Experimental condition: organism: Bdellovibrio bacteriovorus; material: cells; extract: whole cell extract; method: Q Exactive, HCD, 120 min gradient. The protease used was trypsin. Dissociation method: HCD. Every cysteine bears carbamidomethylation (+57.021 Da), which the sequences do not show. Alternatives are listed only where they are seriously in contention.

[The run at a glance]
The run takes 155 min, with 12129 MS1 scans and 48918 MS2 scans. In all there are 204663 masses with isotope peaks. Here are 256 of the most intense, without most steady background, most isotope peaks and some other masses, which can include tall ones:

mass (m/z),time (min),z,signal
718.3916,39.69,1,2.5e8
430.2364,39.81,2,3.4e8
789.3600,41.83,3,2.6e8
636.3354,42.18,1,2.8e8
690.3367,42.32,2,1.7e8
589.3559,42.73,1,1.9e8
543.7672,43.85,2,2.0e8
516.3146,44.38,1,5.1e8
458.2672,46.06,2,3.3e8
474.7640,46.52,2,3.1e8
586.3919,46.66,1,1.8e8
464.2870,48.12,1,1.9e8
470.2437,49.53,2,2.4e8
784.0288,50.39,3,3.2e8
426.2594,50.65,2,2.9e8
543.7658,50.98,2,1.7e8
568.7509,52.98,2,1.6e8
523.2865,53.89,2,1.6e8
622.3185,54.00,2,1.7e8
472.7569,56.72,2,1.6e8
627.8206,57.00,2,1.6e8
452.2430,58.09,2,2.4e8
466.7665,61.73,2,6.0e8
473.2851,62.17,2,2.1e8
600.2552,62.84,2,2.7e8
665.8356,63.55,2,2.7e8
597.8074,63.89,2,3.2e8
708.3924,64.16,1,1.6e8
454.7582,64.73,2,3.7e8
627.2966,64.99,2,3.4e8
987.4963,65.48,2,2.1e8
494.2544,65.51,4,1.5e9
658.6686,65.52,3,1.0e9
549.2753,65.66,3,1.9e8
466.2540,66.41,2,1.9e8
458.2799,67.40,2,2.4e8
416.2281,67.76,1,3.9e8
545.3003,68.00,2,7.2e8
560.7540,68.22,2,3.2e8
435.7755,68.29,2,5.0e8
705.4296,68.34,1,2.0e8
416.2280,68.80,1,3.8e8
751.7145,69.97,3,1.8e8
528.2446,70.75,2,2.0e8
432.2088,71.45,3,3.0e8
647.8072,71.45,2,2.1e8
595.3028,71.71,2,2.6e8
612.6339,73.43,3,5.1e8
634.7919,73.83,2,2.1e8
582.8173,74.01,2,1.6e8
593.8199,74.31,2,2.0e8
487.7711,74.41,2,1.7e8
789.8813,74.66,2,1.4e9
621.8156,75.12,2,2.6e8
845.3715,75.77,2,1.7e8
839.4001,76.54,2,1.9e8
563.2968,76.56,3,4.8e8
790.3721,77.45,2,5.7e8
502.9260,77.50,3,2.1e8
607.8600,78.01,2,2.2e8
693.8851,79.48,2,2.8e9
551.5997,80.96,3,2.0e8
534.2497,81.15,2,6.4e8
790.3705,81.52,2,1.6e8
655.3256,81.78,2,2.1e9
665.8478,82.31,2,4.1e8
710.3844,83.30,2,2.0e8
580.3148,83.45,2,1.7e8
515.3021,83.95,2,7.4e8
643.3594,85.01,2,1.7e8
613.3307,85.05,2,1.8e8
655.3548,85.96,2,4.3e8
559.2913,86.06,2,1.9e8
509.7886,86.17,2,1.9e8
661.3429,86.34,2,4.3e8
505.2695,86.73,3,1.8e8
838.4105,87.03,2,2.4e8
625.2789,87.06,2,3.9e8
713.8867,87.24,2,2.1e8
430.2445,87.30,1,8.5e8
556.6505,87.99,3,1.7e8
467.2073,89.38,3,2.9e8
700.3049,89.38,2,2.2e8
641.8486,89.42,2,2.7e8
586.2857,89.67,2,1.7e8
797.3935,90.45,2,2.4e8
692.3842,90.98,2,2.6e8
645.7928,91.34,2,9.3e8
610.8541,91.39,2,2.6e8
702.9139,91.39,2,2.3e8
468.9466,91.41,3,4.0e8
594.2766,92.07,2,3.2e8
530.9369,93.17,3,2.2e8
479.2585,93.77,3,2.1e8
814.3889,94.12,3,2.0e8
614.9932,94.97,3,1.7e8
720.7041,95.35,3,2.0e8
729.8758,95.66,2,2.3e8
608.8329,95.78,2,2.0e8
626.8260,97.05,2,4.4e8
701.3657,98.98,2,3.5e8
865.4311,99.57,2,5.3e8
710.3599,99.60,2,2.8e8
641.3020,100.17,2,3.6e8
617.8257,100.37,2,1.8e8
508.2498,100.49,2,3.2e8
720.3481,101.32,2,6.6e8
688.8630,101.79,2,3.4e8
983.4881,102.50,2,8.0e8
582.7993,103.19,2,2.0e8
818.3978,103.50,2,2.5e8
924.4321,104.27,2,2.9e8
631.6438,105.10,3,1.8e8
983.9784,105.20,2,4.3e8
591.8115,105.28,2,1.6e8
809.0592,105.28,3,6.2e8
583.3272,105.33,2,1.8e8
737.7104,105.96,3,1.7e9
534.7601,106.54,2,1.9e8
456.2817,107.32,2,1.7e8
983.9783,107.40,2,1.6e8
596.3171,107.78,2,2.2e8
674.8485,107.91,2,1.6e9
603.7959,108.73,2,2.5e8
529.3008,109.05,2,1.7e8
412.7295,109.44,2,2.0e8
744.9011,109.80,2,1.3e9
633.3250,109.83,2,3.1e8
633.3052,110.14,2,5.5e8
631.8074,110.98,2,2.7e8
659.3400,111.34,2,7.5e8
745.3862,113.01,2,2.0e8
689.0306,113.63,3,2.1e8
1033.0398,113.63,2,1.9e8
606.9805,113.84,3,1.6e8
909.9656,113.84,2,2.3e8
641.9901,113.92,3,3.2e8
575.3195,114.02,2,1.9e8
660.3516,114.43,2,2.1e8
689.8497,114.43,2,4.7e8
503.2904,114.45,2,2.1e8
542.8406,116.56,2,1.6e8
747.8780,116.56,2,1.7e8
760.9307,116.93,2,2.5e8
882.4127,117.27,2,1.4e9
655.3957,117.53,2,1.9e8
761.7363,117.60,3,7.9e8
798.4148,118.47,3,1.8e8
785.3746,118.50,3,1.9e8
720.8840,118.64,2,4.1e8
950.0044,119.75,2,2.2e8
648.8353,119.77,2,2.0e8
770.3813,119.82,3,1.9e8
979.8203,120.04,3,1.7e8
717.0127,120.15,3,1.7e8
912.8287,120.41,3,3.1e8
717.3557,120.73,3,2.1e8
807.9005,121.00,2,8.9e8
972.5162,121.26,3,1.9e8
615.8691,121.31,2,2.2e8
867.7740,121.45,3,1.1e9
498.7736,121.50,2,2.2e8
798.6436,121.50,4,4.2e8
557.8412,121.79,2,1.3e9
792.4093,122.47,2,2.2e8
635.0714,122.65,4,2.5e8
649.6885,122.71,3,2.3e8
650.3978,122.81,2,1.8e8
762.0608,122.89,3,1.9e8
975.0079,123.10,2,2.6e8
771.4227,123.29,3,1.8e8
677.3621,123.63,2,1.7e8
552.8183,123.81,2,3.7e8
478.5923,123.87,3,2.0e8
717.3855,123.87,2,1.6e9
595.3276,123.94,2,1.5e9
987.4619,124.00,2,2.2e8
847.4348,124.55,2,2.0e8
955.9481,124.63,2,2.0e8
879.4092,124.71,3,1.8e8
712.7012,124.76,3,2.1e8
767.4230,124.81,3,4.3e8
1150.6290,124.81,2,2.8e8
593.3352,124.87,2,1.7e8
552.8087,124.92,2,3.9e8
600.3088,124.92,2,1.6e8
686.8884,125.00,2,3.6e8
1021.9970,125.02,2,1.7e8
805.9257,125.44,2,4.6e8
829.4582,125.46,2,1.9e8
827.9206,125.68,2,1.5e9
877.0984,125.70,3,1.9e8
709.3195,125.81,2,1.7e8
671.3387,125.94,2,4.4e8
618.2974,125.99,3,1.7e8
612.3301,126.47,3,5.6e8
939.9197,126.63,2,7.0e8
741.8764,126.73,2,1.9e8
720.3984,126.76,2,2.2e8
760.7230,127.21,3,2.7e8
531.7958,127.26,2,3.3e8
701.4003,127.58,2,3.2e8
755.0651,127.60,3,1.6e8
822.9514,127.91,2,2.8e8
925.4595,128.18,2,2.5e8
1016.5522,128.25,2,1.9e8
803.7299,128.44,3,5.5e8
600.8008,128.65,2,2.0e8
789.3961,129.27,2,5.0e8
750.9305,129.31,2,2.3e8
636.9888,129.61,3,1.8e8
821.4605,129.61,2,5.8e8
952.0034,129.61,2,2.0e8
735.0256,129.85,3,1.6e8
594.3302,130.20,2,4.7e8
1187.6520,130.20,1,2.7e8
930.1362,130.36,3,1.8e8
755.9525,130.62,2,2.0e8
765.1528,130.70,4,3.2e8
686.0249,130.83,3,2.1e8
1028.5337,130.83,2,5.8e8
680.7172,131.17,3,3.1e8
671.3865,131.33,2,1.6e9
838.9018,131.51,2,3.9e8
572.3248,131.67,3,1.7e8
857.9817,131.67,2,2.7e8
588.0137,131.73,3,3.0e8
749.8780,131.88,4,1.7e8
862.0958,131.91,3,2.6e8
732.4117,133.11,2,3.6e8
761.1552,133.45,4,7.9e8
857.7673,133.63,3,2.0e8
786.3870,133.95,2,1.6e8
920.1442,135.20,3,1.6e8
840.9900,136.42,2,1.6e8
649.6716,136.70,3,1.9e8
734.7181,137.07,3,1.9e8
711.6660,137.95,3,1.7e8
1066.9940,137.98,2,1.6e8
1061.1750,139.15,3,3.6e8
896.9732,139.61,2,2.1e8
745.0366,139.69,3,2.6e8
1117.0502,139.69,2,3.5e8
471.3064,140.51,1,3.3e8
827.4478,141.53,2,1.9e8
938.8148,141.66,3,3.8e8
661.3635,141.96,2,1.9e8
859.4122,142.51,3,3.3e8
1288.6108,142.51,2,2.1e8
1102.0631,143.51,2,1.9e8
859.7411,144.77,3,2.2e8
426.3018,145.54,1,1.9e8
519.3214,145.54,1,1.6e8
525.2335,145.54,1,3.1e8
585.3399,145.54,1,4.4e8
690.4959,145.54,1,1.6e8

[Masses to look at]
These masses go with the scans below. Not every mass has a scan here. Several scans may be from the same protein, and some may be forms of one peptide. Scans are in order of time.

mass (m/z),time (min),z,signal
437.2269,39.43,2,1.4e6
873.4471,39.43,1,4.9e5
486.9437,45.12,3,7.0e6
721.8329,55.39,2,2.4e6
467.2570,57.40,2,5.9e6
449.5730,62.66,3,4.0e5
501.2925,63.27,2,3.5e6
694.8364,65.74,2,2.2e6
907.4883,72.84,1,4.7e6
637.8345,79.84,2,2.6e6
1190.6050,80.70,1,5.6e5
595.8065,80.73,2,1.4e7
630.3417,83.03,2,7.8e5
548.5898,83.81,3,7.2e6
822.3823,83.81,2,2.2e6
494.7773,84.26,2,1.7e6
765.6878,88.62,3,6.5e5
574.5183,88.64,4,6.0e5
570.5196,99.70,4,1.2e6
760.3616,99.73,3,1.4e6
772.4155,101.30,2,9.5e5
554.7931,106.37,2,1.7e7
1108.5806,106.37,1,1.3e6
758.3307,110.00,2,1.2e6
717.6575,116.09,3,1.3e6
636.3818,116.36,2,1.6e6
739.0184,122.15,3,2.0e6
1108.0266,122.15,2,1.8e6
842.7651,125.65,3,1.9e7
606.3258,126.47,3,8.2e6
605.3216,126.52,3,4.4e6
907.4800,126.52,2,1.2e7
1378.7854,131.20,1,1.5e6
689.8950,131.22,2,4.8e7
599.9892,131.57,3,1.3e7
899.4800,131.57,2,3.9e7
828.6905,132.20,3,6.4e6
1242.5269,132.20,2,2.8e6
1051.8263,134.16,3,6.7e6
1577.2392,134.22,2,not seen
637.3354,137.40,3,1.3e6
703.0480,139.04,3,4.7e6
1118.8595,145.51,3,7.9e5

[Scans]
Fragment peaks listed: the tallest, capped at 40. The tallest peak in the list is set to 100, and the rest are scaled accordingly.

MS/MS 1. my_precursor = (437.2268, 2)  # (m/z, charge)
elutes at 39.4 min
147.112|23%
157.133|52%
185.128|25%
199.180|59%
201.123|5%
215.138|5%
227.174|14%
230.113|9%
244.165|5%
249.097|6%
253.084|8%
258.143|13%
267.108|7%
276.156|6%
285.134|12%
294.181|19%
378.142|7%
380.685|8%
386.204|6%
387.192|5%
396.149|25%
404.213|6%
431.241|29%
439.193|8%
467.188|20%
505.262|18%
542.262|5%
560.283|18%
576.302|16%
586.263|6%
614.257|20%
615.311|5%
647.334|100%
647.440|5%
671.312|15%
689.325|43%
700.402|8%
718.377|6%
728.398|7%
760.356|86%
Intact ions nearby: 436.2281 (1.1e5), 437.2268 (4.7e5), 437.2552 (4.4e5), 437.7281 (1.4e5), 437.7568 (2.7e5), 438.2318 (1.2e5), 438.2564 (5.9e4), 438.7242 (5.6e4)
Best hit: LAEEHFK - very high, 99%
Annotated peaks: 147.112 = y1; 157.133 = a2; 185.128 = b2; 249.097 = internal EH-H2O; 267.108 = internal EH; 285.134 = internal HF; 294.181 = y2; 378.142 = internal EEH-H2O; 380.685 = y6 2+; 396.149 = internal EEH; 431.241 = y3; 467.188 = internal AEEH; 560.283 = y4; 671.312 = y5-H2O; 689.325 = y5; 760.356 = y6

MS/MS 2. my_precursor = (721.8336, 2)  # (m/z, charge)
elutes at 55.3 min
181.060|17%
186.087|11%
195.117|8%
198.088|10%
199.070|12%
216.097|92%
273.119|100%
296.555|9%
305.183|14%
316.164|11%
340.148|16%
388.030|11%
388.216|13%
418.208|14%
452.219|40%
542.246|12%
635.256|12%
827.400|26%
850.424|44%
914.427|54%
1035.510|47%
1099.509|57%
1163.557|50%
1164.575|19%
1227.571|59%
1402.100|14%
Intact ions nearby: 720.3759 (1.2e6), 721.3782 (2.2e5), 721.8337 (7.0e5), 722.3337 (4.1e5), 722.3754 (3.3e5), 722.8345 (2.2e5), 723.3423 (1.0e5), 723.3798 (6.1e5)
Best hit: SQGAGQSFEVM[Oxidation]ASK - very high, 99%
Annotated peaks: 186.087 = internal QG; 198.088 = b2-H2O; 199.070 = b2-NH3; 216.097 = b2; 273.119 = b3; 305.183 = y3; 388.216 = y4-CH4SO; 452.219 = y4; 827.400 = y7; 914.427 = y8; 1035.510 = y10-CH4SO; 1099.509 = y10; 1227.571 = y12

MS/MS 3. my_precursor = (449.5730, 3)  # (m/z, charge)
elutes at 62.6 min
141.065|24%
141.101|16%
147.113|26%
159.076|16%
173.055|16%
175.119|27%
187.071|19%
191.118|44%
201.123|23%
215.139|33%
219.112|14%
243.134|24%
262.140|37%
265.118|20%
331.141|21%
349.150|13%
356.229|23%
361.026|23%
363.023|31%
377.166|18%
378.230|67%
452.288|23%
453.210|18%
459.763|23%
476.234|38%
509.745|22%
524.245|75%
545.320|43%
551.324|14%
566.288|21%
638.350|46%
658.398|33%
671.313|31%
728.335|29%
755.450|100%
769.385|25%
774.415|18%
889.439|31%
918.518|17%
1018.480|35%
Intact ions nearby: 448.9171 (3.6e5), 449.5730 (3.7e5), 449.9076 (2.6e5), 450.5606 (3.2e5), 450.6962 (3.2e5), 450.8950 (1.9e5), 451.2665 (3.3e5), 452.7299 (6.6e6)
Best hit: ADLEYPLQNKR - very high, 99%
Annotated peaks: 159.076 = a2; 175.119 = y1; 187.071 = b2; 378.230 = y6 2+; 459.763 = y7 2+; 545.320 = y4; 658.398 = y5; 671.313 = b6-H2O; 755.450 = y6; 918.518 = y7

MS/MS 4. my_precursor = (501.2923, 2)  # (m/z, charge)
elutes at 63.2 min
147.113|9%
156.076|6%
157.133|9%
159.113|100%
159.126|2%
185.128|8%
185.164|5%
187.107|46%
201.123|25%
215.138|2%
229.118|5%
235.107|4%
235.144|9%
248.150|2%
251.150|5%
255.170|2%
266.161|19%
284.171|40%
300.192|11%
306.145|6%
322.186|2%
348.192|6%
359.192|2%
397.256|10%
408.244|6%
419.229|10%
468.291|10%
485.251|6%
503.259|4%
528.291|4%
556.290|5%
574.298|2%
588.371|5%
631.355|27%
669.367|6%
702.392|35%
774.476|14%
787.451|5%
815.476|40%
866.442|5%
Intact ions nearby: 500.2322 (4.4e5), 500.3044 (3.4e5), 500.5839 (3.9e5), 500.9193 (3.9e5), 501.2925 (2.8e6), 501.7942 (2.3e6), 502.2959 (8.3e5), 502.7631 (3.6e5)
Best hit: SVLAYAIHK - very high, 99%
Annotated peaks: 147.113 = y1; 157.133 = internal LA-CO; 159.113 = a2; 185.128 = internal LA; 187.107 = b2; 235.107 = internal AY; 251.150 = internal IH; 266.161 = y2-H2O; 284.171 = y2; 300.192 = b3; 306.145 = internal AYA; 322.186 = internal AIH; 348.192 = internal LAY; 397.256 = y3; 408.244 = y7 2+; 419.229 = internal LAYA; 468.291 = y4; 485.251 = internal YAIH; 631.355 = y5; 702.392 = y6; 815.476 = y7

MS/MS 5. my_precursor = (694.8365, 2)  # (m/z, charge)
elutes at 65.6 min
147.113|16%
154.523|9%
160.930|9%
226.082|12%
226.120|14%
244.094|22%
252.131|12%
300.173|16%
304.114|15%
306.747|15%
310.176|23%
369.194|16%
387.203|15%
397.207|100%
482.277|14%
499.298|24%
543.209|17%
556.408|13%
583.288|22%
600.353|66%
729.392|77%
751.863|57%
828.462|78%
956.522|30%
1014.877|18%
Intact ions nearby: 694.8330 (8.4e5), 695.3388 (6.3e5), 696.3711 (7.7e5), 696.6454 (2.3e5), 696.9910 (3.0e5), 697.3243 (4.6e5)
Best hit: TSDEGAVETPLNR - very high, 99%
Annotated peaks: 304.114 = b3; 482.277 = y4-NH3; 499.298 = y4; 543.209 = b6-H2O; 600.353 = y5; 729.392 = y6; 828.462 = y7; 956.522 = y9

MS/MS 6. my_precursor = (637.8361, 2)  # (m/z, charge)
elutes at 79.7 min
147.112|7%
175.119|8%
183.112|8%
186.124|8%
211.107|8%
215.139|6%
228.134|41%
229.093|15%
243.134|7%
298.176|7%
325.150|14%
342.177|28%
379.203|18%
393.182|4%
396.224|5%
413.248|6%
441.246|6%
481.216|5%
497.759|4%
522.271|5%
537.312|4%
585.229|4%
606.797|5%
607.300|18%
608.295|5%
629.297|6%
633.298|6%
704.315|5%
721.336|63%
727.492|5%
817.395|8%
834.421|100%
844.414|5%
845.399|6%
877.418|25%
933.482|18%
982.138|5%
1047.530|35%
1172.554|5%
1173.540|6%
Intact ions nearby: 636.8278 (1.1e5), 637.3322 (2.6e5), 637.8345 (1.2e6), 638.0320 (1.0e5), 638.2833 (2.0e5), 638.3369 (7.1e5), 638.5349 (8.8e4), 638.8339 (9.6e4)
Best hit: LNNVLNNNFGR - very high, 99%
Annotated peaks: 175.119 = y1; 211.107 = b2-NH3; 228.134 = b2; 229.093 = internal NN; 325.150 = b3-NH3; 342.177 = b3; 413.248 = a4; 441.246 = b4; 607.300 = y5; 704.315 = y6-NH3; 721.336 = y6; 817.395 = y7-NH3; 834.421 = y7; 933.482 = y8; 1047.530 = y9

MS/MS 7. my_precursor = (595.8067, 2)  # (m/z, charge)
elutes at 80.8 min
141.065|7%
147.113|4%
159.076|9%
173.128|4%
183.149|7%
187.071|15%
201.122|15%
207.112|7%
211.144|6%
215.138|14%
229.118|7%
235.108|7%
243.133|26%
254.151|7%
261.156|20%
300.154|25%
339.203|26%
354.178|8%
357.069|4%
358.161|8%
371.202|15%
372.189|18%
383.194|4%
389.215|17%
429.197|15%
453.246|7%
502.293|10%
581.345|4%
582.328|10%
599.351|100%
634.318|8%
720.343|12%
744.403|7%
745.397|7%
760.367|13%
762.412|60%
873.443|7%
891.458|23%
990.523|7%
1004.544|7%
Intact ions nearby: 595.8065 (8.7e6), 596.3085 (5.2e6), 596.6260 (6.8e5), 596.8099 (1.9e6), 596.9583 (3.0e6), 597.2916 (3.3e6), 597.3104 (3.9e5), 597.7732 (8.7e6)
Against scan 3, this peptide measures about 156.10 Da lighter. Recurring here: scan 3's b2. Moved by the same mass: that scan's y4 to 389.215 (y3 here), y5 to 502.293 (y4 here), y6 to 599.351 (y5 here), y7 to 762.412 (y6 here).
Best hit: ADLEYPLQNK - very high, 99%
Annotated peaks: 147.113 = y1; 159.076 = a2; 183.149 = internal PL-CO; 187.071 = b2; 201.122 = internal DL-CO; 211.144 = internal PL; 215.138 = internal LE-CO; 229.118 = internal DL; 243.133 = internal LE; 261.156 = y2; 300.154 = b3; 339.203 = internal PLQ; 358.161 = internal DLE; 371.202 = y3-H2O; 372.189 = y3-NH3; 389.215 = y3; 429.197 = b4; 453.246 = internal PLQN; 502.293 = y4; 582.328 = y5-NH3; 599.351 = y5; 762.412 = y6; 873.443 = y7-H2O; 891.458 = y7; 1004.544 = y8

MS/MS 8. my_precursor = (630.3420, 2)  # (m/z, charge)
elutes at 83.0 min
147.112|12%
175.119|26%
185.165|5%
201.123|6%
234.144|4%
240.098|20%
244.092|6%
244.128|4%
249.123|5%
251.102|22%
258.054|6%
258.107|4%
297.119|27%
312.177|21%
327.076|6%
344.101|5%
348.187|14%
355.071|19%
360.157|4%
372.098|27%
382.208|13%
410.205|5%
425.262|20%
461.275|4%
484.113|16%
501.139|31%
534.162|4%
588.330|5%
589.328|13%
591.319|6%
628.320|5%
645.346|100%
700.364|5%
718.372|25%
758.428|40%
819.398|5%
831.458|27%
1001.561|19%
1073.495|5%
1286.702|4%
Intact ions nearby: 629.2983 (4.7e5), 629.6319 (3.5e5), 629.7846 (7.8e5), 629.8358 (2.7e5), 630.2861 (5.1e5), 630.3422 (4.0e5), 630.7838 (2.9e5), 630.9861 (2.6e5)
Best hit: EQGLLEQINSK picked at isotope +1 - high, 90%
Annotated peaks: 147.112 = y1; 234.144 = y2; 240.098 = b2-H2O; 258.107 = b2; 297.119 = b3-H2O; 348.187 = y3; 410.205 = b4-H2O; 461.275 = y4; 589.328 = y5; 700.364 = y6-H2O; 718.372 = y6; 831.458 = y7; 1001.561 = y9

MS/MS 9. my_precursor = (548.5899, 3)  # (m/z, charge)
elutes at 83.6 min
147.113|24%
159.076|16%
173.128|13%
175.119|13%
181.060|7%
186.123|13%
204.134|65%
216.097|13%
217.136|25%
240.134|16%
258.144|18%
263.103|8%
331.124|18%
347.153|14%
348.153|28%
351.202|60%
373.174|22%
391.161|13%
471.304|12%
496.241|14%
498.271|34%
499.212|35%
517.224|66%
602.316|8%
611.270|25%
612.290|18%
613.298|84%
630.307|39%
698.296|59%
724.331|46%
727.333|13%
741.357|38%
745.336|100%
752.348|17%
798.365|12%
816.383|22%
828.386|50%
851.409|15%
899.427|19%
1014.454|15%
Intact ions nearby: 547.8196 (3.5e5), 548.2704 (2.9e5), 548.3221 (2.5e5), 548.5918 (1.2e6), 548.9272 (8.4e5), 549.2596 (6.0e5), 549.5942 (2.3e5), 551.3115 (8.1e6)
Best hit: KEDGSIDASQDFFGK - very high, 99%
Annotated peaks: 147.113 = y1; 159.076 = internal AS; 186.123 = y2-H2O; 204.134 = y2; 216.097 = internal SQ; 240.134 = b2-H2O; 258.144 = b2; 263.103 = internal DF; 331.124 = internal SQD; 351.202 = y3; 373.174 = b3; 391.161 = internal QDF; 498.271 = y4; 499.212 = b5-H2O; 517.224 = b5; 602.316 = a6; 613.298 = y5; 630.307 = b6; 724.331 = y6-NH3; 741.357 = y6; 745.336 = b7; 798.365 = b8-H2O; 828.386 = y7; 899.427 = y8; 1014.454 = y9

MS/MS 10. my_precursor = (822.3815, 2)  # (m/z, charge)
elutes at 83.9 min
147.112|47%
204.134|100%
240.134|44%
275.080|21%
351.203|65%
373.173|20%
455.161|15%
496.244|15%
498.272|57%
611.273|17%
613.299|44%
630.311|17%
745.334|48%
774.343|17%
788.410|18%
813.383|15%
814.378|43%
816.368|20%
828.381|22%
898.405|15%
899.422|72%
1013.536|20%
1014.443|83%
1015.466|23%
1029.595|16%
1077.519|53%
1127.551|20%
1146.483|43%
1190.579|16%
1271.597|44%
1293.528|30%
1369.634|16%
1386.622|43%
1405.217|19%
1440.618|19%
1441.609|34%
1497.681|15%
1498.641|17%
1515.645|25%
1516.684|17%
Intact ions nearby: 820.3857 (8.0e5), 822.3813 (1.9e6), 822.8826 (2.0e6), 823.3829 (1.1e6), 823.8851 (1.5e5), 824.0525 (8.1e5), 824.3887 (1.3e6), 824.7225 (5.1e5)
Same neutral mass as scan 9, in a different charge state and at about the same time. Shared peaks include scan 9's y1, y2, y3, y4, y5, y7, y8 and y9.
Best hit: KEDGSIDASQDFFGK - very high, 99%
Annotated peaks: 147.112 = y1; 204.134 = y2; 240.134 = b2-H2O; 351.203 = y3; 373.173 = b3; 498.272 = y4; 613.299 = y5; 630.311 = b6; 745.334 = b7; 813.383 = prec-H2O 2+; 816.368 = b8; 828.381 = y7; 899.422 = y8; 1014.443 = y9; 1127.551 = y10; 1146.483 = b11; 1271.597 = y12; 1386.622 = y13; 1440.618 = b13; 1498.641 = y14-NH3; 1515.645 = y14

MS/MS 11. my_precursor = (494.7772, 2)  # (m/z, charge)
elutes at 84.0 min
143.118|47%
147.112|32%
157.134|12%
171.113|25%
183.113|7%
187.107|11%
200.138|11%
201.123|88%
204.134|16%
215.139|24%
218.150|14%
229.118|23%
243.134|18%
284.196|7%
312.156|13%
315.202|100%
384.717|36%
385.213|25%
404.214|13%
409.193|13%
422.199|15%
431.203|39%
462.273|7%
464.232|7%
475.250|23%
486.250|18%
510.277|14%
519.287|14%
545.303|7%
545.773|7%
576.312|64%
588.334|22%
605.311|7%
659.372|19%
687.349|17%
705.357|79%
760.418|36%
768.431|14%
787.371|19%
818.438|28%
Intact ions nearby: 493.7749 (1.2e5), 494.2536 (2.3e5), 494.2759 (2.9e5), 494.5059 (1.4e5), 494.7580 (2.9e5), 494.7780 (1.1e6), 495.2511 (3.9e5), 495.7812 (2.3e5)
Best hit: GLIEGGFPAK - very high, 99%
Annotated peaks: 143.118 = a2; 147.112 = y1; 171.113 = b2; 200.138 = y2-H2O; 201.123 = y2-NH3; 215.139 = internal IE-CO; 218.150 = y2; 243.134 = internal IE; 284.196 = b3; 315.202 = y3; 462.273 = y4; 519.287 = y5; 576.312 = y6; 687.349 = y7-H2O; 705.357 = y7; 818.438 = y8

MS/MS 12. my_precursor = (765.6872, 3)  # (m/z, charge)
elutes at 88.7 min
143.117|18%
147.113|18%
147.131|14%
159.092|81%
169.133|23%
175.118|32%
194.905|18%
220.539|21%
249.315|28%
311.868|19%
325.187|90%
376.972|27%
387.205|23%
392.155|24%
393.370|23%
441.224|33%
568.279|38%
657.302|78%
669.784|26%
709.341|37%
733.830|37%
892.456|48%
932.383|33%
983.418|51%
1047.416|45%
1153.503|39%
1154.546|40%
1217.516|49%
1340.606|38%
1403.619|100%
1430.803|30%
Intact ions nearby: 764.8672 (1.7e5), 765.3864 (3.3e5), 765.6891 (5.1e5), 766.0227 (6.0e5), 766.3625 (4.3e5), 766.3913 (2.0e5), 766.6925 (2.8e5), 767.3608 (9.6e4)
Best hit: KFEYPVQWGIDM[Oxidation]QSEHER - high, 90%
Annotated peaks: 159.092 = Imm-W; 175.118 = y1; 325.187 = internal PVQ; 387.205 = b3-H2O; 441.224 = y3; 568.279 = b4; 657.302 = y5; 892.456 = b7; 932.383 = y7; 983.418 = y8-CH4SO; 1047.416 = y8; 1217.516 = y10; 1403.619 = y11

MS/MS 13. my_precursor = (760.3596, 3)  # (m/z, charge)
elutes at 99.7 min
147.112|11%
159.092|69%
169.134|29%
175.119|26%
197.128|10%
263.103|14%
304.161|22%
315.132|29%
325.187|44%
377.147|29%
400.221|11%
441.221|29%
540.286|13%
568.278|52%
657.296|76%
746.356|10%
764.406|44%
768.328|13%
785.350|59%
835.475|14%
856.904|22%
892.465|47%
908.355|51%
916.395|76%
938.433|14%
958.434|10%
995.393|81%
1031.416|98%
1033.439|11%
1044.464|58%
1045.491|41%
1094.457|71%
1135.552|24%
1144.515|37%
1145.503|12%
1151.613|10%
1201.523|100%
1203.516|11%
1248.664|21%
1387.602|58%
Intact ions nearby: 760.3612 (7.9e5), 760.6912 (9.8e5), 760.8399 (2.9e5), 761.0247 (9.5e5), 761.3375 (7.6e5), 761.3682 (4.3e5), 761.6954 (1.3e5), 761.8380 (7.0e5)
Relative to scan 12, this peptide measures about 15.98 Da lighter. Shared peaks include that scan's b4, b7, y1, y3 and y5. Moved by the same mass: scan 12's y7 to 916.395, y8 to 1031.416, y10 to 1201.523.
Best hit: KFEYPVQWGIDMQSEHER - very high, 99%
Annotated peaks: 159.092 = Imm-W; 169.134 = internal PV-CO; 175.119 = y1; 197.128 = internal PV; 304.161 = y2; 325.187 = internal PVQ; 441.221 = y3; 540.286 = a4; 568.278 = b4; 657.296 = y5; 764.406 = b6; 768.328 = y6-NH3; 785.350 = y6; 892.465 = b7; 916.395 = y7; 1031.416 = y8; 1044.464 = b17-NH3 2+; 1135.552 = b9; 1144.515 = y9; 1201.523 = y10; 1248.664 = b10; 1387.602 = y11
Another precursor seems to contribute: AGADIVSPSDMMDGR (2+, m/z 761.34): 315.132 = b4; 908.355 = y8; 995.393 = y9; 1094.457 = y10

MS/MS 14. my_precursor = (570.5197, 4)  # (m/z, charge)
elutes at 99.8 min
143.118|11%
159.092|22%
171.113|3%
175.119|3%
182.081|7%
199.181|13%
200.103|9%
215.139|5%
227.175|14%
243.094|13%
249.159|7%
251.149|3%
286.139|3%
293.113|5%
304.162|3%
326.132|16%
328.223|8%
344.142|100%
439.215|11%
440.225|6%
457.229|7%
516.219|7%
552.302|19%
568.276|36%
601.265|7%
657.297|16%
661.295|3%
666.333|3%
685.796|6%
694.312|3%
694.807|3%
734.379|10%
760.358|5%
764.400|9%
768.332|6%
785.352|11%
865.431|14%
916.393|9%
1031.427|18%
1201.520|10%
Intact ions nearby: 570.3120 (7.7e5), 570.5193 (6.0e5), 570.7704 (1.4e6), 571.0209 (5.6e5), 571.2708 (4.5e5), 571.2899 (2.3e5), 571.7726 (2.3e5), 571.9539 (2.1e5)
The same neutral mass as scan 13, in a different charge state and at about the same time. The peaks in common include scan 13's b6, y1, y2, y5, y6, y7, y8 and y10.
Best hit: KFEYPVQWGIDMQSEHER - very high, 99%
Annotated peaks: 159.092 = Imm-W; 175.119 = y1; 286.139 = internal GID; 304.162 = y2; 516.219 = y8 2+; 568.276 = b4; 601.265 = y10 2+; 657.297 = y5; 685.796 = y11-NH3 2+; 694.312 = y11 2+; 694.807 = y11 2+ isotope; 760.358 = prec 3+; 764.400 = b6; 768.332 = y6-NH3; 785.352 = y6; 916.393 = y7; 1031.427 = y8; 1201.520 = y10

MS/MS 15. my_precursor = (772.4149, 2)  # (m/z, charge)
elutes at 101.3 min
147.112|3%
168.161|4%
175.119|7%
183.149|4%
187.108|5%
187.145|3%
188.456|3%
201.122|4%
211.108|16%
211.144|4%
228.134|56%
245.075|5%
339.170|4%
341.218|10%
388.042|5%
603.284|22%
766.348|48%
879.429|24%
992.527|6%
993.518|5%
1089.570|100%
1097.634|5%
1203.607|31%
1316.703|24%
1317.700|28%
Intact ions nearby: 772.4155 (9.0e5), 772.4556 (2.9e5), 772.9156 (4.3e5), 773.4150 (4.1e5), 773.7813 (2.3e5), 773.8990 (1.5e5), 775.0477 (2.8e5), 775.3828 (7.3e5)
Best hit: VQLNPLIYGGGQER - very high, 99%
Annotated peaks: 175.119 = y1; 183.149 = internal PL-CO; 211.108 = b2-NH3; 211.144 = internal PL; 228.134 = b2; 341.218 = b3; 603.284 = y6; 766.348 = y7; 879.429 = y8; 1089.570 = y10; 1203.607 = y11; 1316.703 = y12; 1317.700 = y12 isotope

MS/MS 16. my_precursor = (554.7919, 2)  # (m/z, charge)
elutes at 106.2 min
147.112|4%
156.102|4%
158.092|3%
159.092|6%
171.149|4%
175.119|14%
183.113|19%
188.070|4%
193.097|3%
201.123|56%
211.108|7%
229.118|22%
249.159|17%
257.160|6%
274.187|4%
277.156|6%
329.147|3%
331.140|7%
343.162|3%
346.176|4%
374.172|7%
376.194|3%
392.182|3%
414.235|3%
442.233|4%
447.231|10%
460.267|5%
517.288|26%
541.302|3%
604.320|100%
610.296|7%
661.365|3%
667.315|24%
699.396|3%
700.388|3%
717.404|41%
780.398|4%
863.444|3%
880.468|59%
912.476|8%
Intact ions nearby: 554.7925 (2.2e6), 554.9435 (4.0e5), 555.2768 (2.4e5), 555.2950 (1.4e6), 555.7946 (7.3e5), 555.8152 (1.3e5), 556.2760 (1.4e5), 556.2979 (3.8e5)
Best hit: EVYLSGWVR - very high, 99%
Annotated peaks: 158.092 = y1-NH3; 159.092 = Imm-W; 175.119 = y1; 201.123 = a2; 211.108 = b2-H2O; 229.118 = b2; 249.159 = internal YL-CO; 257.160 = y2-NH3; 274.187 = y2; 277.156 = internal YL; 331.140 = internal SGW; 374.172 = b3-H2O; 392.182 = b3; 460.267 = y3; 517.288 = y4; 604.320 = y5; 699.396 = y6-H2O; 717.404 = y6; 863.444 = y7-NH3; 880.468 = y7

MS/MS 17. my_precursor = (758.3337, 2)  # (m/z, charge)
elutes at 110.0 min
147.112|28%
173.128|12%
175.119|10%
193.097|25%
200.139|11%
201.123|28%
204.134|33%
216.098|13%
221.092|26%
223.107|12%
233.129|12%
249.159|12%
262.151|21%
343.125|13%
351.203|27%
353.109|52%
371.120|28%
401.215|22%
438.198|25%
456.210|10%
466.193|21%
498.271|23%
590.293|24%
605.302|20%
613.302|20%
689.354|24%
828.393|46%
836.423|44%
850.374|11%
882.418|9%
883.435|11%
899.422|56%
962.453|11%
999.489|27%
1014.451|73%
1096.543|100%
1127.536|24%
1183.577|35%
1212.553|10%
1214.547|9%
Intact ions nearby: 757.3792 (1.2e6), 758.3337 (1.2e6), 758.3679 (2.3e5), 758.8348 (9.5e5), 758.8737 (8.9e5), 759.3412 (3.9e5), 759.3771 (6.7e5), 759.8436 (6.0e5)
Relative to scan 9, this peptide measures about 128.10 Da lighter. Shared peaks include scan 9's y1, y2, y3, y4, y5, y7, y8 and y9.
Best hit: EDGSIDASQDFFGK - very high, 99%
Annotated peaks: 147.112 = y1; 204.134 = y2; 351.203 = y3; 371.120 = b4-H2O; 498.271 = y4; 613.302 = y5; 828.393 = y7; 899.422 = y8; 1014.451 = y9; 1127.536 = y10
Another precursor seems to contribute: GYLSPYFVTNAER (2+, m/z 758.88): 175.119 = y1; 221.092 = b2; 590.293 = y5; 689.354 = y6; 836.423 = y7; 999.489 = y8; 1096.543 = y9; 1183.577 = y10

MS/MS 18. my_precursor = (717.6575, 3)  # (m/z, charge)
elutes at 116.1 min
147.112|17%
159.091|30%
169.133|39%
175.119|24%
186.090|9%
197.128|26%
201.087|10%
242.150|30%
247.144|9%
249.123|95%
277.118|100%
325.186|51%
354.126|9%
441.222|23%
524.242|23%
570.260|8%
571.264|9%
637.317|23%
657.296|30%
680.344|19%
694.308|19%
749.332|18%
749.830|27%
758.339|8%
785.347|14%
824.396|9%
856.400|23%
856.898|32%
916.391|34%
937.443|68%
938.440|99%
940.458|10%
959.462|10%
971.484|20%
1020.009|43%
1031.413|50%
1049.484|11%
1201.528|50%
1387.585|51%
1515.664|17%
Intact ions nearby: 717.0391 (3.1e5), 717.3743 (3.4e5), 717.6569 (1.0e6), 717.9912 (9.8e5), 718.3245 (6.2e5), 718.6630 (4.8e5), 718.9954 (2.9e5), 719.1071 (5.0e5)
Against scan 14, the neutral mass is about 128.10 Da lighter. Shared peaks include that scan's y1, y5, y6, y7, y8, y10 and y11 2+.
Best hit: FEYPVQWGIDMQSEHER - very high, 99%
Annotated peaks: 159.091 = Imm-W; 169.133 = internal PV-CO; 175.119 = y1; 197.128 = internal PV; 249.123 = a2; 277.118 = b2; 325.186 = internal PVQ; 441.222 = y3; 570.260 = y4; 571.264 = y14 3+; 657.296 = y5; 694.308 = y11 2+; 749.332 = y12-H2O 2+; 749.830 = y12-NH3 2+; 758.339 = y12 2+; 785.347 = y6; 856.400 = y14 2+; 856.898 = y14 2+ isotope; 916.391 = y7; 1031.413 = y8; 1201.528 = y10; 1387.585 = y11; 1515.664 = y12

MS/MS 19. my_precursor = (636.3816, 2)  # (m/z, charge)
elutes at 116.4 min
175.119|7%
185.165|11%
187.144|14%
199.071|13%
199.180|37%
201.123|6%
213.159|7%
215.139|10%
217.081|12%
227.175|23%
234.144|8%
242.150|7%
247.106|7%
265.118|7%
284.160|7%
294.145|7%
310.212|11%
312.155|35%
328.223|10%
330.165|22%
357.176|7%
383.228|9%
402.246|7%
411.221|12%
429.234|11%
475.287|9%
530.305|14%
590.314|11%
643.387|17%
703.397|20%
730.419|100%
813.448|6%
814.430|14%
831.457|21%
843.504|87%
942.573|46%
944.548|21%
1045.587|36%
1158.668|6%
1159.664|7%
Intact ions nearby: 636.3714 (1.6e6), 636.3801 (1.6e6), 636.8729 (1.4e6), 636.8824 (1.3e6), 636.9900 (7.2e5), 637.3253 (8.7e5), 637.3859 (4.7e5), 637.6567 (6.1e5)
Best hit: ILTLQLDQLSK - very high, 99%
Annotated peaks: 199.180 = a2; 227.175 = b2; 234.144 = y2; 310.212 = b3-H2O; 328.223 = b3; 357.176 = internal QLD; 475.287 = y4; 590.314 = y5; 703.397 = y6; 813.448 = y7-H2O; 814.430 = y7-NH3; 831.457 = y7; 944.548 = y8; 1045.587 = y9; 1158.668 = y10; 1159.664 = y10 isotope
Another precursor seems to contribute: ESIVISLQNLR (2+, m/z 636.37): 175.119 = y1; 217.081 = b2; 330.165 = b3; 402.246 = y3; 429.234 = b4; 530.305 = y4; 643.387 = y5; 730.419 = y6; 843.504 = y7; 942.573 = y8

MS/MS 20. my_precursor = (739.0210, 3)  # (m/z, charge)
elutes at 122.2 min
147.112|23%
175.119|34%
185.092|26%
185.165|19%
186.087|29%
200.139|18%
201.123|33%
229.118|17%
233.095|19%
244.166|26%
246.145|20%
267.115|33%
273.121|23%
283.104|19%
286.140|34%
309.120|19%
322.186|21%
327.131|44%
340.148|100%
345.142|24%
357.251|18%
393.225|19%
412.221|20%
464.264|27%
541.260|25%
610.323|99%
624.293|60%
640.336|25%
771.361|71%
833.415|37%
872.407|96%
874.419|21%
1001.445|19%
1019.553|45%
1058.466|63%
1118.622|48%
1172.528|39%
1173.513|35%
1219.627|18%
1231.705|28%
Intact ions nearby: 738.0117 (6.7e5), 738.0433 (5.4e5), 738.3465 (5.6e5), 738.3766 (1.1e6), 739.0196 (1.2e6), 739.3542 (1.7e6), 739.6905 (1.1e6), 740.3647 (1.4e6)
Best hit: ETNLTVSGQLNGETFCAAFR - very high, 99%
Annotated peaks: 175.119 = y1; 186.087 = internal GQ; 201.123 = internal TV; 273.121 = internal SGQ; 322.186 = y2; 327.131 = b3-H2O; 345.142 = b3; 393.225 = y3; 464.264 = y4; 541.260 = b5-H2O; 624.293 = y5; 640.336 = b6-H2O; 771.361 = y6; 872.407 = y7; 1001.445 = y8; 1058.466 = y9; 1172.528 = y10

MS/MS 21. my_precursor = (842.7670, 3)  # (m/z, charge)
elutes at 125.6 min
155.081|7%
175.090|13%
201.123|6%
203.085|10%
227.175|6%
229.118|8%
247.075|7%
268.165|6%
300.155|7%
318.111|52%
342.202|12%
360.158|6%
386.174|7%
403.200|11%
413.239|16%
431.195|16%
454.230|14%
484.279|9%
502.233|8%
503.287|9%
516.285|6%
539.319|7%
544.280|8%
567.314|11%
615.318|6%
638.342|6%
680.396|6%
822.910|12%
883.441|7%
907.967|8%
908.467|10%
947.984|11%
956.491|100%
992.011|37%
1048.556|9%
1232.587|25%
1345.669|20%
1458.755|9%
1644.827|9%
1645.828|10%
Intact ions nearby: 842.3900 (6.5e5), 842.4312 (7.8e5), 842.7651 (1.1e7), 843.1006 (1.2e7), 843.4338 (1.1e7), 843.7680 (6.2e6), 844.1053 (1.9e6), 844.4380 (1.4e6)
Best hit: AMDLLAPGIGEIIGGSQREDNLEK - high, 90%
Annotated peaks: 155.081 = internal PG; 175.090 = a2; 201.123 = internal DL-CO; 203.085 = b2; 227.175 = internal LL; 229.118 = internal DL; 247.075 = internal MD; 268.165 = internal PGI; 300.155 = internal IGE; 318.111 = b3; 342.202 = internal DLL; 360.158 = internal MDL; 403.200 = a4; 413.239 = internal DLLA; 431.195 = b4; 454.230 = internal PGIGE; 503.287 = y4; 516.285 = a5; 544.280 = b5; 567.314 = internal PGIGEI; 615.318 = b6; 822.910 = y15 2+; 907.967 = y17 2+; 908.467 = y17 2+ isotope; 947.984 = y18-NH3 2+; 956.491 = y18 2+; 992.011 = y19 2+; 1048.556 = y20 2+; 1232.587 = y11; 1345.669 = y12; 1458.755 = y13; 1644.827 = y15; 1645.828 = y15 isotope

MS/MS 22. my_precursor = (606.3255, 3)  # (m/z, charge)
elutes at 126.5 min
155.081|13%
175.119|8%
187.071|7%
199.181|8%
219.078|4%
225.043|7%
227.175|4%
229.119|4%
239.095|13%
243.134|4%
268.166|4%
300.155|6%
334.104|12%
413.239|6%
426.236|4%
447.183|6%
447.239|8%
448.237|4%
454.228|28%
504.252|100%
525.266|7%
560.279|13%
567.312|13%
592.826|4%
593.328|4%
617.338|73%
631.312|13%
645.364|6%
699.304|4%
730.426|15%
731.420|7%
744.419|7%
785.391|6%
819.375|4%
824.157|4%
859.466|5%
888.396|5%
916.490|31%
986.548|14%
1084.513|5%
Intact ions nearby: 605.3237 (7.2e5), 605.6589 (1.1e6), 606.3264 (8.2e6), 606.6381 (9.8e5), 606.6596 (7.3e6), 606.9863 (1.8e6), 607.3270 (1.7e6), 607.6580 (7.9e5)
Best hit: AM[Oxidation]DLLAPGIGEIIGGSQR picked at isotope +3 - very high, 99%
Annotated peaks: 155.081 = b2-CH4SO; 175.119 = y1; 187.071 = internal GE; 199.181 = internal LL-CO; 219.078 = b2; 227.175 = internal LL; 229.119 = internal DL; 243.134 = internal EI; 268.166 = internal PGI; 300.155 = internal IGE; 334.104 = b3; 413.239 = internal DLLA; 447.183 = b4; 447.239 = y4; 454.228 = internal PGIGE; 504.252 = y5; 560.279 = b5; 567.312 = b6-CH4SO; 617.338 = y6; 631.312 = b6; 730.426 = y7; 785.391 = b8; 859.466 = y8; 916.490 = y9; 1084.513 = b11

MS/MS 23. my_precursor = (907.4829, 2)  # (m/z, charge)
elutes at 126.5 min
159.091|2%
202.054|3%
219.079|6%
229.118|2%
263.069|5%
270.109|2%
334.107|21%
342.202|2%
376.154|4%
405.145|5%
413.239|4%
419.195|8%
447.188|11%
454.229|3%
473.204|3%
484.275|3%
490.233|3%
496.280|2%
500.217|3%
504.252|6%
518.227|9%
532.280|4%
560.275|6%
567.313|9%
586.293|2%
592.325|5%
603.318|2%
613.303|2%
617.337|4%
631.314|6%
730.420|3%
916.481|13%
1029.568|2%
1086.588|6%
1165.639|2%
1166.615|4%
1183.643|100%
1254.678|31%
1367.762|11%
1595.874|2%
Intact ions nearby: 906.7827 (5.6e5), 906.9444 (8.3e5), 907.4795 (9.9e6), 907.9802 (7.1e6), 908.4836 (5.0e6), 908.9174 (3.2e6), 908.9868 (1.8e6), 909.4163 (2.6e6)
Best hit: AM[Oxidation]DLLAPGIGEIIGGSQR - high, 90%
Annotated peaks: 219.079 = b2; 229.118 = internal DL; 263.069 = internal M[Oxidation]D; 270.109 = b3-CH4SO; 334.107 = b3; 342.202 = internal DLL; 376.154 = internal M[Oxidation]DL; 413.239 = internal DLLA; 419.195 = a4; 447.188 = b4; 454.229 = internal PGIGE; 496.280 = b5-CH4SO; 504.252 = y5; 532.280 = a5; 560.275 = b5; 567.313 = b6-CH4SO; 592.325 = y12 2+; 603.318 = a6; 613.303 = b6-H2O; 617.337 = y6; 631.314 = b6; 730.420 = y7; 916.481 = y9; 1029.568 = y10; 1086.588 = y11; 1165.639 = y12-H2O; 1166.615 = y12-NH3; 1183.643 = y12; 1254.678 = y13; 1367.762 = y14; 1595.874 = y16

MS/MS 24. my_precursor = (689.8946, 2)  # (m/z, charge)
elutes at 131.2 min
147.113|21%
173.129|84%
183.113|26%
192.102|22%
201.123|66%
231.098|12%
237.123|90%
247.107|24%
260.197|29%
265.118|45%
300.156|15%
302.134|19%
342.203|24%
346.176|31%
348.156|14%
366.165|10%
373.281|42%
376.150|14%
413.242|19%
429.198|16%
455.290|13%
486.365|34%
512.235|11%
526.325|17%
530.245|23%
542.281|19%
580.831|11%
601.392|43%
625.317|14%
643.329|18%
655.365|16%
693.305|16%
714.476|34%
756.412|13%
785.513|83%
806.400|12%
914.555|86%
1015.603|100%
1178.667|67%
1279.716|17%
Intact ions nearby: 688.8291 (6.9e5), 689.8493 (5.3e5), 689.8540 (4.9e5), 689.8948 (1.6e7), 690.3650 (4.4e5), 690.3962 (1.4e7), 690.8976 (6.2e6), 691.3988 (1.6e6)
Best hit: VTYTEAIDILLK - very high, 99%
Annotated peaks: 147.113 = y1; 173.129 = a2; 183.113 = b2-H2O; 201.123 = b2; 231.098 = internal TE; 237.123 = internal TY-CO; 247.107 = internal TY-H2O; 260.197 = y2; 265.118 = internal TY; 300.156 = internal AID; 302.134 = internal TEA; 342.203 = internal IDI; 346.176 = b3-H2O; 348.156 = internal TYT-H2O; 366.165 = internal TYT; 373.281 = y3; 413.242 = internal AIDI; 429.198 = internal EAID; 455.290 = internal IDIL; 486.365 = y4; 580.831 = y10-H2O 2+; 601.392 = y5; 714.476 = y6; 785.513 = y7; 914.555 = y8; 1015.603 = y9; 1178.667 = y10; 1279.716 = y11

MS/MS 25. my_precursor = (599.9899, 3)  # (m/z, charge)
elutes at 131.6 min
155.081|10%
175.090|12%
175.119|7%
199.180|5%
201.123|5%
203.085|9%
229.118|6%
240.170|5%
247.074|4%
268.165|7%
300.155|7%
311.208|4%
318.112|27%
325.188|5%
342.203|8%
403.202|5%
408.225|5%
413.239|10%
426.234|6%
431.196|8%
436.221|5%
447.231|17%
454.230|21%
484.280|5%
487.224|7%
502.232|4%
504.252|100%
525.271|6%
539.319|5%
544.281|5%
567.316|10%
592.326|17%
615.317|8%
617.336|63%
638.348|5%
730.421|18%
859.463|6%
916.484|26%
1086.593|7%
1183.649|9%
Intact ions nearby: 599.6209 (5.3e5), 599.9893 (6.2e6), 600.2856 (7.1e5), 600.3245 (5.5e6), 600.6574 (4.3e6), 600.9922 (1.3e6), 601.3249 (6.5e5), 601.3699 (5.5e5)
Against scan 23, the neutral mass is about 16.00 Da lighter. Recurring here: scan 23's y5, y6, y7, y9, y11, y12 and y12 2+. Shifted by that mass: scan 23's b3 to 318.112, b4 to 431.196, b5 to 544.281, b6 to 615.317.
Best hit: AMDLLAPGIGEIIGGSQR - very high, 99%
Annotated peaks: 155.081 = internal PG; 175.090 = a2; 175.119 = y1; 201.123 = internal DL-CO; 203.085 = b2; 229.118 = internal DL; 247.074 = internal MD; 268.165 = internal PGI; 300.155 = internal IGE; 318.112 = b3; 325.188 = internal PGIG; 342.203 = internal DLL; 403.202 = a4; 413.239 = internal DLLA; 431.196 = b4; 447.231 = y4; 454.230 = internal PGIGE; 487.224 = y5-NH3; 504.252 = y5; 544.281 = b5; 567.316 = internal PGIGEI; 592.326 = y12 2+; 615.317 = b6; 617.336 = y6; 730.421 = y7; 859.463 = y8; 916.484 = y9; 1086.593 = y11; 1183.649 = y12

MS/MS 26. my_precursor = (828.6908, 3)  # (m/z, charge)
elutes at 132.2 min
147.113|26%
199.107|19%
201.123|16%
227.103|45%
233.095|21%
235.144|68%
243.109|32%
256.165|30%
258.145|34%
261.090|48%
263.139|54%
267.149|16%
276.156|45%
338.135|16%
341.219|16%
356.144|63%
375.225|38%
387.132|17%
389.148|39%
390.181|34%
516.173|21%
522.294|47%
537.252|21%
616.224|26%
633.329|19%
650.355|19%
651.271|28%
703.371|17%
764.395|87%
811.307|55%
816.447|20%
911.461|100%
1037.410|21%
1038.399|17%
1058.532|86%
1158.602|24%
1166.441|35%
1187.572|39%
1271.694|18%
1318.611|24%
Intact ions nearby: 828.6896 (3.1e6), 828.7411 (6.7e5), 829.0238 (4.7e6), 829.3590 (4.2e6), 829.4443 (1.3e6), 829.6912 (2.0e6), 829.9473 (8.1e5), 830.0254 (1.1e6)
Best hit: YVMEQCPEEMEFFNQFVEK - very high, 99%
Annotated peaks: 147.113 = y1; 199.107 = internal PE-CO; 227.103 = internal PE; 233.095 = internal ME-CO; 235.144 = a2; 243.109 = internal NQ; 258.145 = y2-H2O; 261.090 = internal ME; 263.139 = b2; 276.156 = y2; 338.135 = internal PEE-H2O; 356.144 = internal PEE; 375.225 = y3; 387.132 = internal CPE; 389.148 = internal MEQ; 516.173 = internal CPEE; 522.294 = y4; 616.224 = internal PEEME; 633.329 = y5-NH3; 650.355 = y5; 651.271 = b5; 764.395 = y6; 811.307 = b6; 911.461 = y7; 1037.410 = b8; 1058.532 = y8; 1166.441 = b9; 1187.572 = y9; 1318.611 = y10

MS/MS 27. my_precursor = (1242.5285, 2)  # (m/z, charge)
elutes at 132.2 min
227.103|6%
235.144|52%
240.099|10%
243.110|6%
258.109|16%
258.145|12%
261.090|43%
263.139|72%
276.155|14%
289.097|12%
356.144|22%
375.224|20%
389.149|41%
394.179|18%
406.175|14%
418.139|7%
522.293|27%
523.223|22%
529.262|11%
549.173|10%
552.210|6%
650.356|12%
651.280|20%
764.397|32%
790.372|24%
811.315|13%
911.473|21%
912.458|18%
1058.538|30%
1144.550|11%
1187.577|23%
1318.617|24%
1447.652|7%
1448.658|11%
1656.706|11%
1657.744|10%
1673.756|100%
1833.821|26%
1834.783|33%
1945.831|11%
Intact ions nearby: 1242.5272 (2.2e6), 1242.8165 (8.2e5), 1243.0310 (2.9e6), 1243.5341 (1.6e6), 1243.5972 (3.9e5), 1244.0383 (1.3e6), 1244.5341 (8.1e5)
The same neutral mass as scan 26, at another charge and at about the same time. Shared peaks include that scan's y3, y4, y5, y6, y7, y8, y9 and y10.
Best hit: YVMEQCPEEMEFFNQFVEK - very high, 99%
Annotated peaks: 227.103 = internal PE; 235.144 = a2; 240.099 = internal EQ-H2O; 243.110 = internal NQ; 258.109 = internal EQ; 258.145 = y2-H2O; 261.090 = internal ME; 263.139 = b2; 276.155 = y2; 289.097 = internal QC; 356.144 = internal PEE; 375.224 = y3; 389.149 = internal MEQ; 394.179 = b3; 418.139 = internal EQC; 522.293 = y4; 523.223 = b4; 650.356 = y5; 651.280 = b5; 764.397 = y6; 811.315 = b6; 911.473 = y7; 1058.538 = y8; 1187.577 = y9; 1318.617 = y10; 1447.652 = y11; 1448.658 = y11 isotope; 1656.706 = y13-NH3; 1673.756 = y13

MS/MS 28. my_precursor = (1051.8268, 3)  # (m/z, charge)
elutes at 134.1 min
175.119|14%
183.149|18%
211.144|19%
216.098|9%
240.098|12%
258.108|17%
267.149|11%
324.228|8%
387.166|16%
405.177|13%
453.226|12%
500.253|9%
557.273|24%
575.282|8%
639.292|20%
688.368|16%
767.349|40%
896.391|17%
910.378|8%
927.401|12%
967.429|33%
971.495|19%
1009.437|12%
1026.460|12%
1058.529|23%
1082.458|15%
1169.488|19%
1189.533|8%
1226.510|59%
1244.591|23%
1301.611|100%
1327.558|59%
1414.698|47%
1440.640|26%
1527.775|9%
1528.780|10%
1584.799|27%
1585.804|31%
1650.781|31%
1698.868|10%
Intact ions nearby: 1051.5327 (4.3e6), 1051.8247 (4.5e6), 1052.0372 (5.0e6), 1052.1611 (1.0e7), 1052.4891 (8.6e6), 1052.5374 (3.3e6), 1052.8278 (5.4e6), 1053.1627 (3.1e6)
Best hit: FFNEQNFVYVNTPIITGSDAEGAGEMFR - very high, 99%
Annotated peaks: 175.119 = y1; 183.149 = internal PI-CO; 211.144 = internal PI; 216.098 = internal NT; 267.149 = a2; 324.228 = internal PII; 453.226 = y3; 639.292 = y5; 767.349 = y7; 896.391 = y8; 910.378 = b7-NH3; 927.401 = b7; 967.429 = y9; 1009.437 = b8-NH3; 1026.460 = b8; 1082.458 = y10; 1169.488 = y11; 1189.533 = b9; 1226.510 = y12; 1244.591 = y23 2+; 1327.558 = y13; 1440.640 = y14; 1650.781 = y16
Another precursor seems to contribute: EQFLGLIGGESPAWEEALR (2+, m/z 1051.53): 258.108 = b2; 405.177 = b3; 575.282 = b5; 688.368 = b6; 971.495 = y8; 1058.529 = y9; 1301.611 = y12; 1414.698 = y13; 1527.775 = y14; 1584.799 = y15

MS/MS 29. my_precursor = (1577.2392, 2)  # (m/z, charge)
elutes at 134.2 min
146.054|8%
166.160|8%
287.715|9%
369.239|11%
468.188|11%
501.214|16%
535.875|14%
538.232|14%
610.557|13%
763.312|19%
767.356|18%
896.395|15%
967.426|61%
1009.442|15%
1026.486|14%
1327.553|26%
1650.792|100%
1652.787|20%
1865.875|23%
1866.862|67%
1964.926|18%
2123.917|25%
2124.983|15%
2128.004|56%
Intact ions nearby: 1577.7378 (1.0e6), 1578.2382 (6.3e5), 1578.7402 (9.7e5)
Same neutral mass as scan 28, in a different charge state and at about the same time. The peaks in common include that scan's y7, y8, y9, y13 and y16.
Best hit: FFNEQNFVYVNTPIITGSDAEGAGEMFR - high, 90%
Annotated peaks: 538.232 = b4; 763.312 = b6-NH3; 767.356 = y7; 896.395 = y8; 967.426 = y9; 1009.442 = b8-NH3; 1026.486 = b8; 1327.553 = y13; 1650.792 = y16; 1865.875 = y18; 1964.926 = y19; 2128.004 = y20

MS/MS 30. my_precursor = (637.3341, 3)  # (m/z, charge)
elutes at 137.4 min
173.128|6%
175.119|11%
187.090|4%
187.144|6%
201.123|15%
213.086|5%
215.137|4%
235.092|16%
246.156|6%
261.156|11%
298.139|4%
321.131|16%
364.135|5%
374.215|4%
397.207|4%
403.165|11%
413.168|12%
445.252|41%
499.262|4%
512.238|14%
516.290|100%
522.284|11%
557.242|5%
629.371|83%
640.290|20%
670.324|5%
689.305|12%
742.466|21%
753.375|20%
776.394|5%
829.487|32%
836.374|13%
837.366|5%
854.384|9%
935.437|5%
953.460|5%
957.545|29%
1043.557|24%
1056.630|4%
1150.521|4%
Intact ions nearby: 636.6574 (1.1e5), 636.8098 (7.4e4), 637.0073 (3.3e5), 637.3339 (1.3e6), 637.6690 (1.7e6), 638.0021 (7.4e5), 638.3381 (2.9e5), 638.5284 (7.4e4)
Best hit: MMTIETFVGASLLAAQAR - very high, 99%
Annotated peaks: 173.128 = internal SL-CO; 175.119 = y1; 187.144 = internal TI-CO; 201.123 = internal SL; 215.137 = internal TI; 235.092 = a2; 246.156 = y2; 364.135 = b3; 374.215 = y3; 445.252 = y4; 499.262 = y5-NH3; 516.290 = y5; 629.371 = y6; 689.305 = b6-H2O; 742.466 = y7; 829.487 = y8; 836.374 = b7-H2O; 854.384 = b7; 935.437 = b8-H2O; 953.460 = b8; 957.545 = y10; 1056.630 = y11; 1150.521 = b11-H2O

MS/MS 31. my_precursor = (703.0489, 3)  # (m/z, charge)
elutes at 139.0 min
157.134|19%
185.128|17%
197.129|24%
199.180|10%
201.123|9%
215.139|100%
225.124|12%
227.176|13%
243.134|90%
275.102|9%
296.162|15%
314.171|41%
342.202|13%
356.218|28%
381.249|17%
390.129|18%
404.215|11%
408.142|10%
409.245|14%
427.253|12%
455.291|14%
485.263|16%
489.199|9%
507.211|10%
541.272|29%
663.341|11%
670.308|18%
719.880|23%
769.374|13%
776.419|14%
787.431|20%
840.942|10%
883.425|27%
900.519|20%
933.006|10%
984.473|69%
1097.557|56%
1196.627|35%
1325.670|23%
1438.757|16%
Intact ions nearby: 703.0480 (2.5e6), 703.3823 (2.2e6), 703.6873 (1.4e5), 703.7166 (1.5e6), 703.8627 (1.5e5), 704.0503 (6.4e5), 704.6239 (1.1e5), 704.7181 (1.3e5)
Best hit: ELALEILEVLTNVEHQEK - very high, 99%
Annotated peaks: 157.134 = internal LA-CO; 185.128 = internal LA; 199.180 = internal IL-CO; 215.139 = a2; 225.124 = b2-H2O; 227.176 = internal IL; 243.134 = b2; 296.162 = b3-H2O; 314.171 = b3; 342.202 = internal LEV; 356.218 = internal LEI; 404.215 = y3; 409.245 = b4-H2O; 427.253 = b4; 485.263 = internal EILE; 541.272 = y4; 663.341 = y11 2+; 719.880 = y12 2+; 776.419 = y13 2+; 840.942 = y14 2+; 883.425 = y7; 933.006 = y16 2+; 984.473 = y8; 1097.557 = y9; 1196.627 = y10; 1325.670 = y11; 1438.757 = y12

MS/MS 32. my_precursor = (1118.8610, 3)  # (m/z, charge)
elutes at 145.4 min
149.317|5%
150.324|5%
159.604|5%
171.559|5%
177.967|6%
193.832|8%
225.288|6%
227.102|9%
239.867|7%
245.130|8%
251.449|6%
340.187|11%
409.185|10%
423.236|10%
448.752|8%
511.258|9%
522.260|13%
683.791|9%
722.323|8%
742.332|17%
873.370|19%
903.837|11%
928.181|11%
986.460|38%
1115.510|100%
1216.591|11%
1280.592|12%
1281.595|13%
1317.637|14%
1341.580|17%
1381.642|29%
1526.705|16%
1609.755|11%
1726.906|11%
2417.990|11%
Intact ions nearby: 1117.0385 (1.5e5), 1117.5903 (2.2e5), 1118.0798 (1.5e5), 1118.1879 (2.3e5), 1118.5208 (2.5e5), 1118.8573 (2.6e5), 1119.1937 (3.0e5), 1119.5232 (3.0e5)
Best hit: HAAEFWMIEPEIAFADLTANMELAEDM[Oxidation]IK picked at isotope +2 - high, 85%; or another sequence or form - very low, 15%
Annotated peaks: 227.102 = internal EP; 340.187 = internal IEP; 409.185 = b4; 522.260 = y4; 742.332 = b6; 873.370 = b7; 986.460 = b8; 1115.510 = b9; 1216.591 = y11-CH4SO; 1280.592 = y11; 1281.595 = y11 isotope; 1317.637 = y12-CH4SO; 1341.580 = b11; 1381.642 = y12; 1609.755 = y14

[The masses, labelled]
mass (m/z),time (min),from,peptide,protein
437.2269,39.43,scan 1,LAEEHFK,asnS
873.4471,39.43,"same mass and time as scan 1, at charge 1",LAEEHFK,asnS
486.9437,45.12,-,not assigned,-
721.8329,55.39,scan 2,SQGAGQSFEVM[Oxidation]ASK,asnS
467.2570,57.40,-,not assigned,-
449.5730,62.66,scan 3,ADLEYPLQNKR,asnS
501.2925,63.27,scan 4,SVLAYAIHK,asnS
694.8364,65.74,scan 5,TSDEGAVETPLNR,ABC transporter substrate-binding protein (Q6MLM5)
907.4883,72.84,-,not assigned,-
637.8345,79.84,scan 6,LNNVLNNNFGR,asnS
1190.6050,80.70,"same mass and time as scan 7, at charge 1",ADLEYPLQNK,asnS
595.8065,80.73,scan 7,ADLEYPLQNK,asnS
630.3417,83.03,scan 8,EQGLLEQINSK picked at isotope +1,ABC transporter substrate-binding protein (Q6MLM5)
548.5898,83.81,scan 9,KEDGSIDASQDFFGK,asnS
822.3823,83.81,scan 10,KEDGSIDASQDFFGK,asnS
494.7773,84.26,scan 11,GLIEGGFPAK,proC
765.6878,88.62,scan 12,KFEYPVQWGIDM[Oxidation]QSEHER,asnS
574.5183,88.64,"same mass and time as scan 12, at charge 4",KFEYPVQWGIDM[Oxidation]QSEHER,asnS
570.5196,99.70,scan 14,KFEYPVQWGIDMQSEHER,asnS
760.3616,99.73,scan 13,KFEYPVQWGIDMQSEHER,asnS
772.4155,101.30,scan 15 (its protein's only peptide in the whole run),VQLNPLIYGGGQER,spl1 (rests on one peptide)
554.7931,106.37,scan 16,EVYLSGWVR,asnS
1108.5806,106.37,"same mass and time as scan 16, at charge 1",EVYLSGWVR,asnS
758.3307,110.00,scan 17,EDGSIDASQDFFGK,asnS
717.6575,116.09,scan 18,FEYPVQWGIDMQSEHER,asnS
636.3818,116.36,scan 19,ILTLQLDQLSK,ABC transporter substrate-binding protein (Q6MLM5)
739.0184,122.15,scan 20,ETNLTVSGQLNGETFCAAFR,asnS
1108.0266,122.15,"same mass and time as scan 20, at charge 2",ETNLTVSGQLNGETFCAAFR,asnS
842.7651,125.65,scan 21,AMDLLAPGIGEIIGGSQREDNLEK,asnS
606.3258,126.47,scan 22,AM[Oxidation]DLLAPGIGEIIGGSQR picked at isotope +3,asnS
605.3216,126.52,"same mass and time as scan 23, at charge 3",AM[Oxidation]DLLAPGIGEIIGGSQR,asnS
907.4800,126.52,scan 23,AM[Oxidation]DLLAPGIGEIIGGSQR,asnS
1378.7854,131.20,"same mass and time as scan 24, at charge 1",VTYTEAIDILLK,asnS
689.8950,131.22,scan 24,VTYTEAIDILLK,asnS
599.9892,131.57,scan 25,AMDLLAPGIGEIIGGSQR,asnS
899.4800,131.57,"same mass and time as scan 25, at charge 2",AMDLLAPGIGEIIGGSQR,asnS
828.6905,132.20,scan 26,YVMEQCPEEMEFFNQFVEK,asnS
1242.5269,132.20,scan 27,YVMEQCPEEMEFFNQFVEK,asnS
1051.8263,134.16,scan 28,FFNEQNFVYVNTPIITGSDAEGAGEMFR,asnS
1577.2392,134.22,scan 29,FFNEQNFVYVNTPIITGSDAEGAGEMFR,asnS
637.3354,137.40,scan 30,MMTIETFVGASLLAAQAR,proC
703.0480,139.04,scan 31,ELALEILEVLTNVEHQEK,ABC transporter substrate-binding protein (Q6MLM5)
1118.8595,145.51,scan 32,HAAEFWMIEPEIAFADLTANMELAEDM[Oxidation]IK picked at isotope +2,asnS

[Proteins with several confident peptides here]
- Scans 1, 2, 3, 4, 6, 7, 9, 10, 12, 13, 14, 16, 17, 18, 20, 21, 22, 23, 24, 25, 26, 27, 28, 29 and 32: 18 peptides of Asparagine--tRNA ligase (asnS, Q6MP15). These scans cover residues 71-79, 133-146, 153-163, 190-226, 238-272, 291-319, 324-342, 348-370, 374-391, 393-399 and 427-450 of its 514 residues.
- Scans 5, 8, 19 and 31: 4 peptides of ABC transporter substrate-binding protein (Bd1982, Q6MLM5). These scans cover residues 168-178, 180-203 and 231-248 of its 306 residues.
- Scans 11 and 30: 2 peptides of Pyrroline-5-carboxylate reductase (proC, Q6MQK1). These scans cover residues 25-34 and 206-223 of its 275 residues.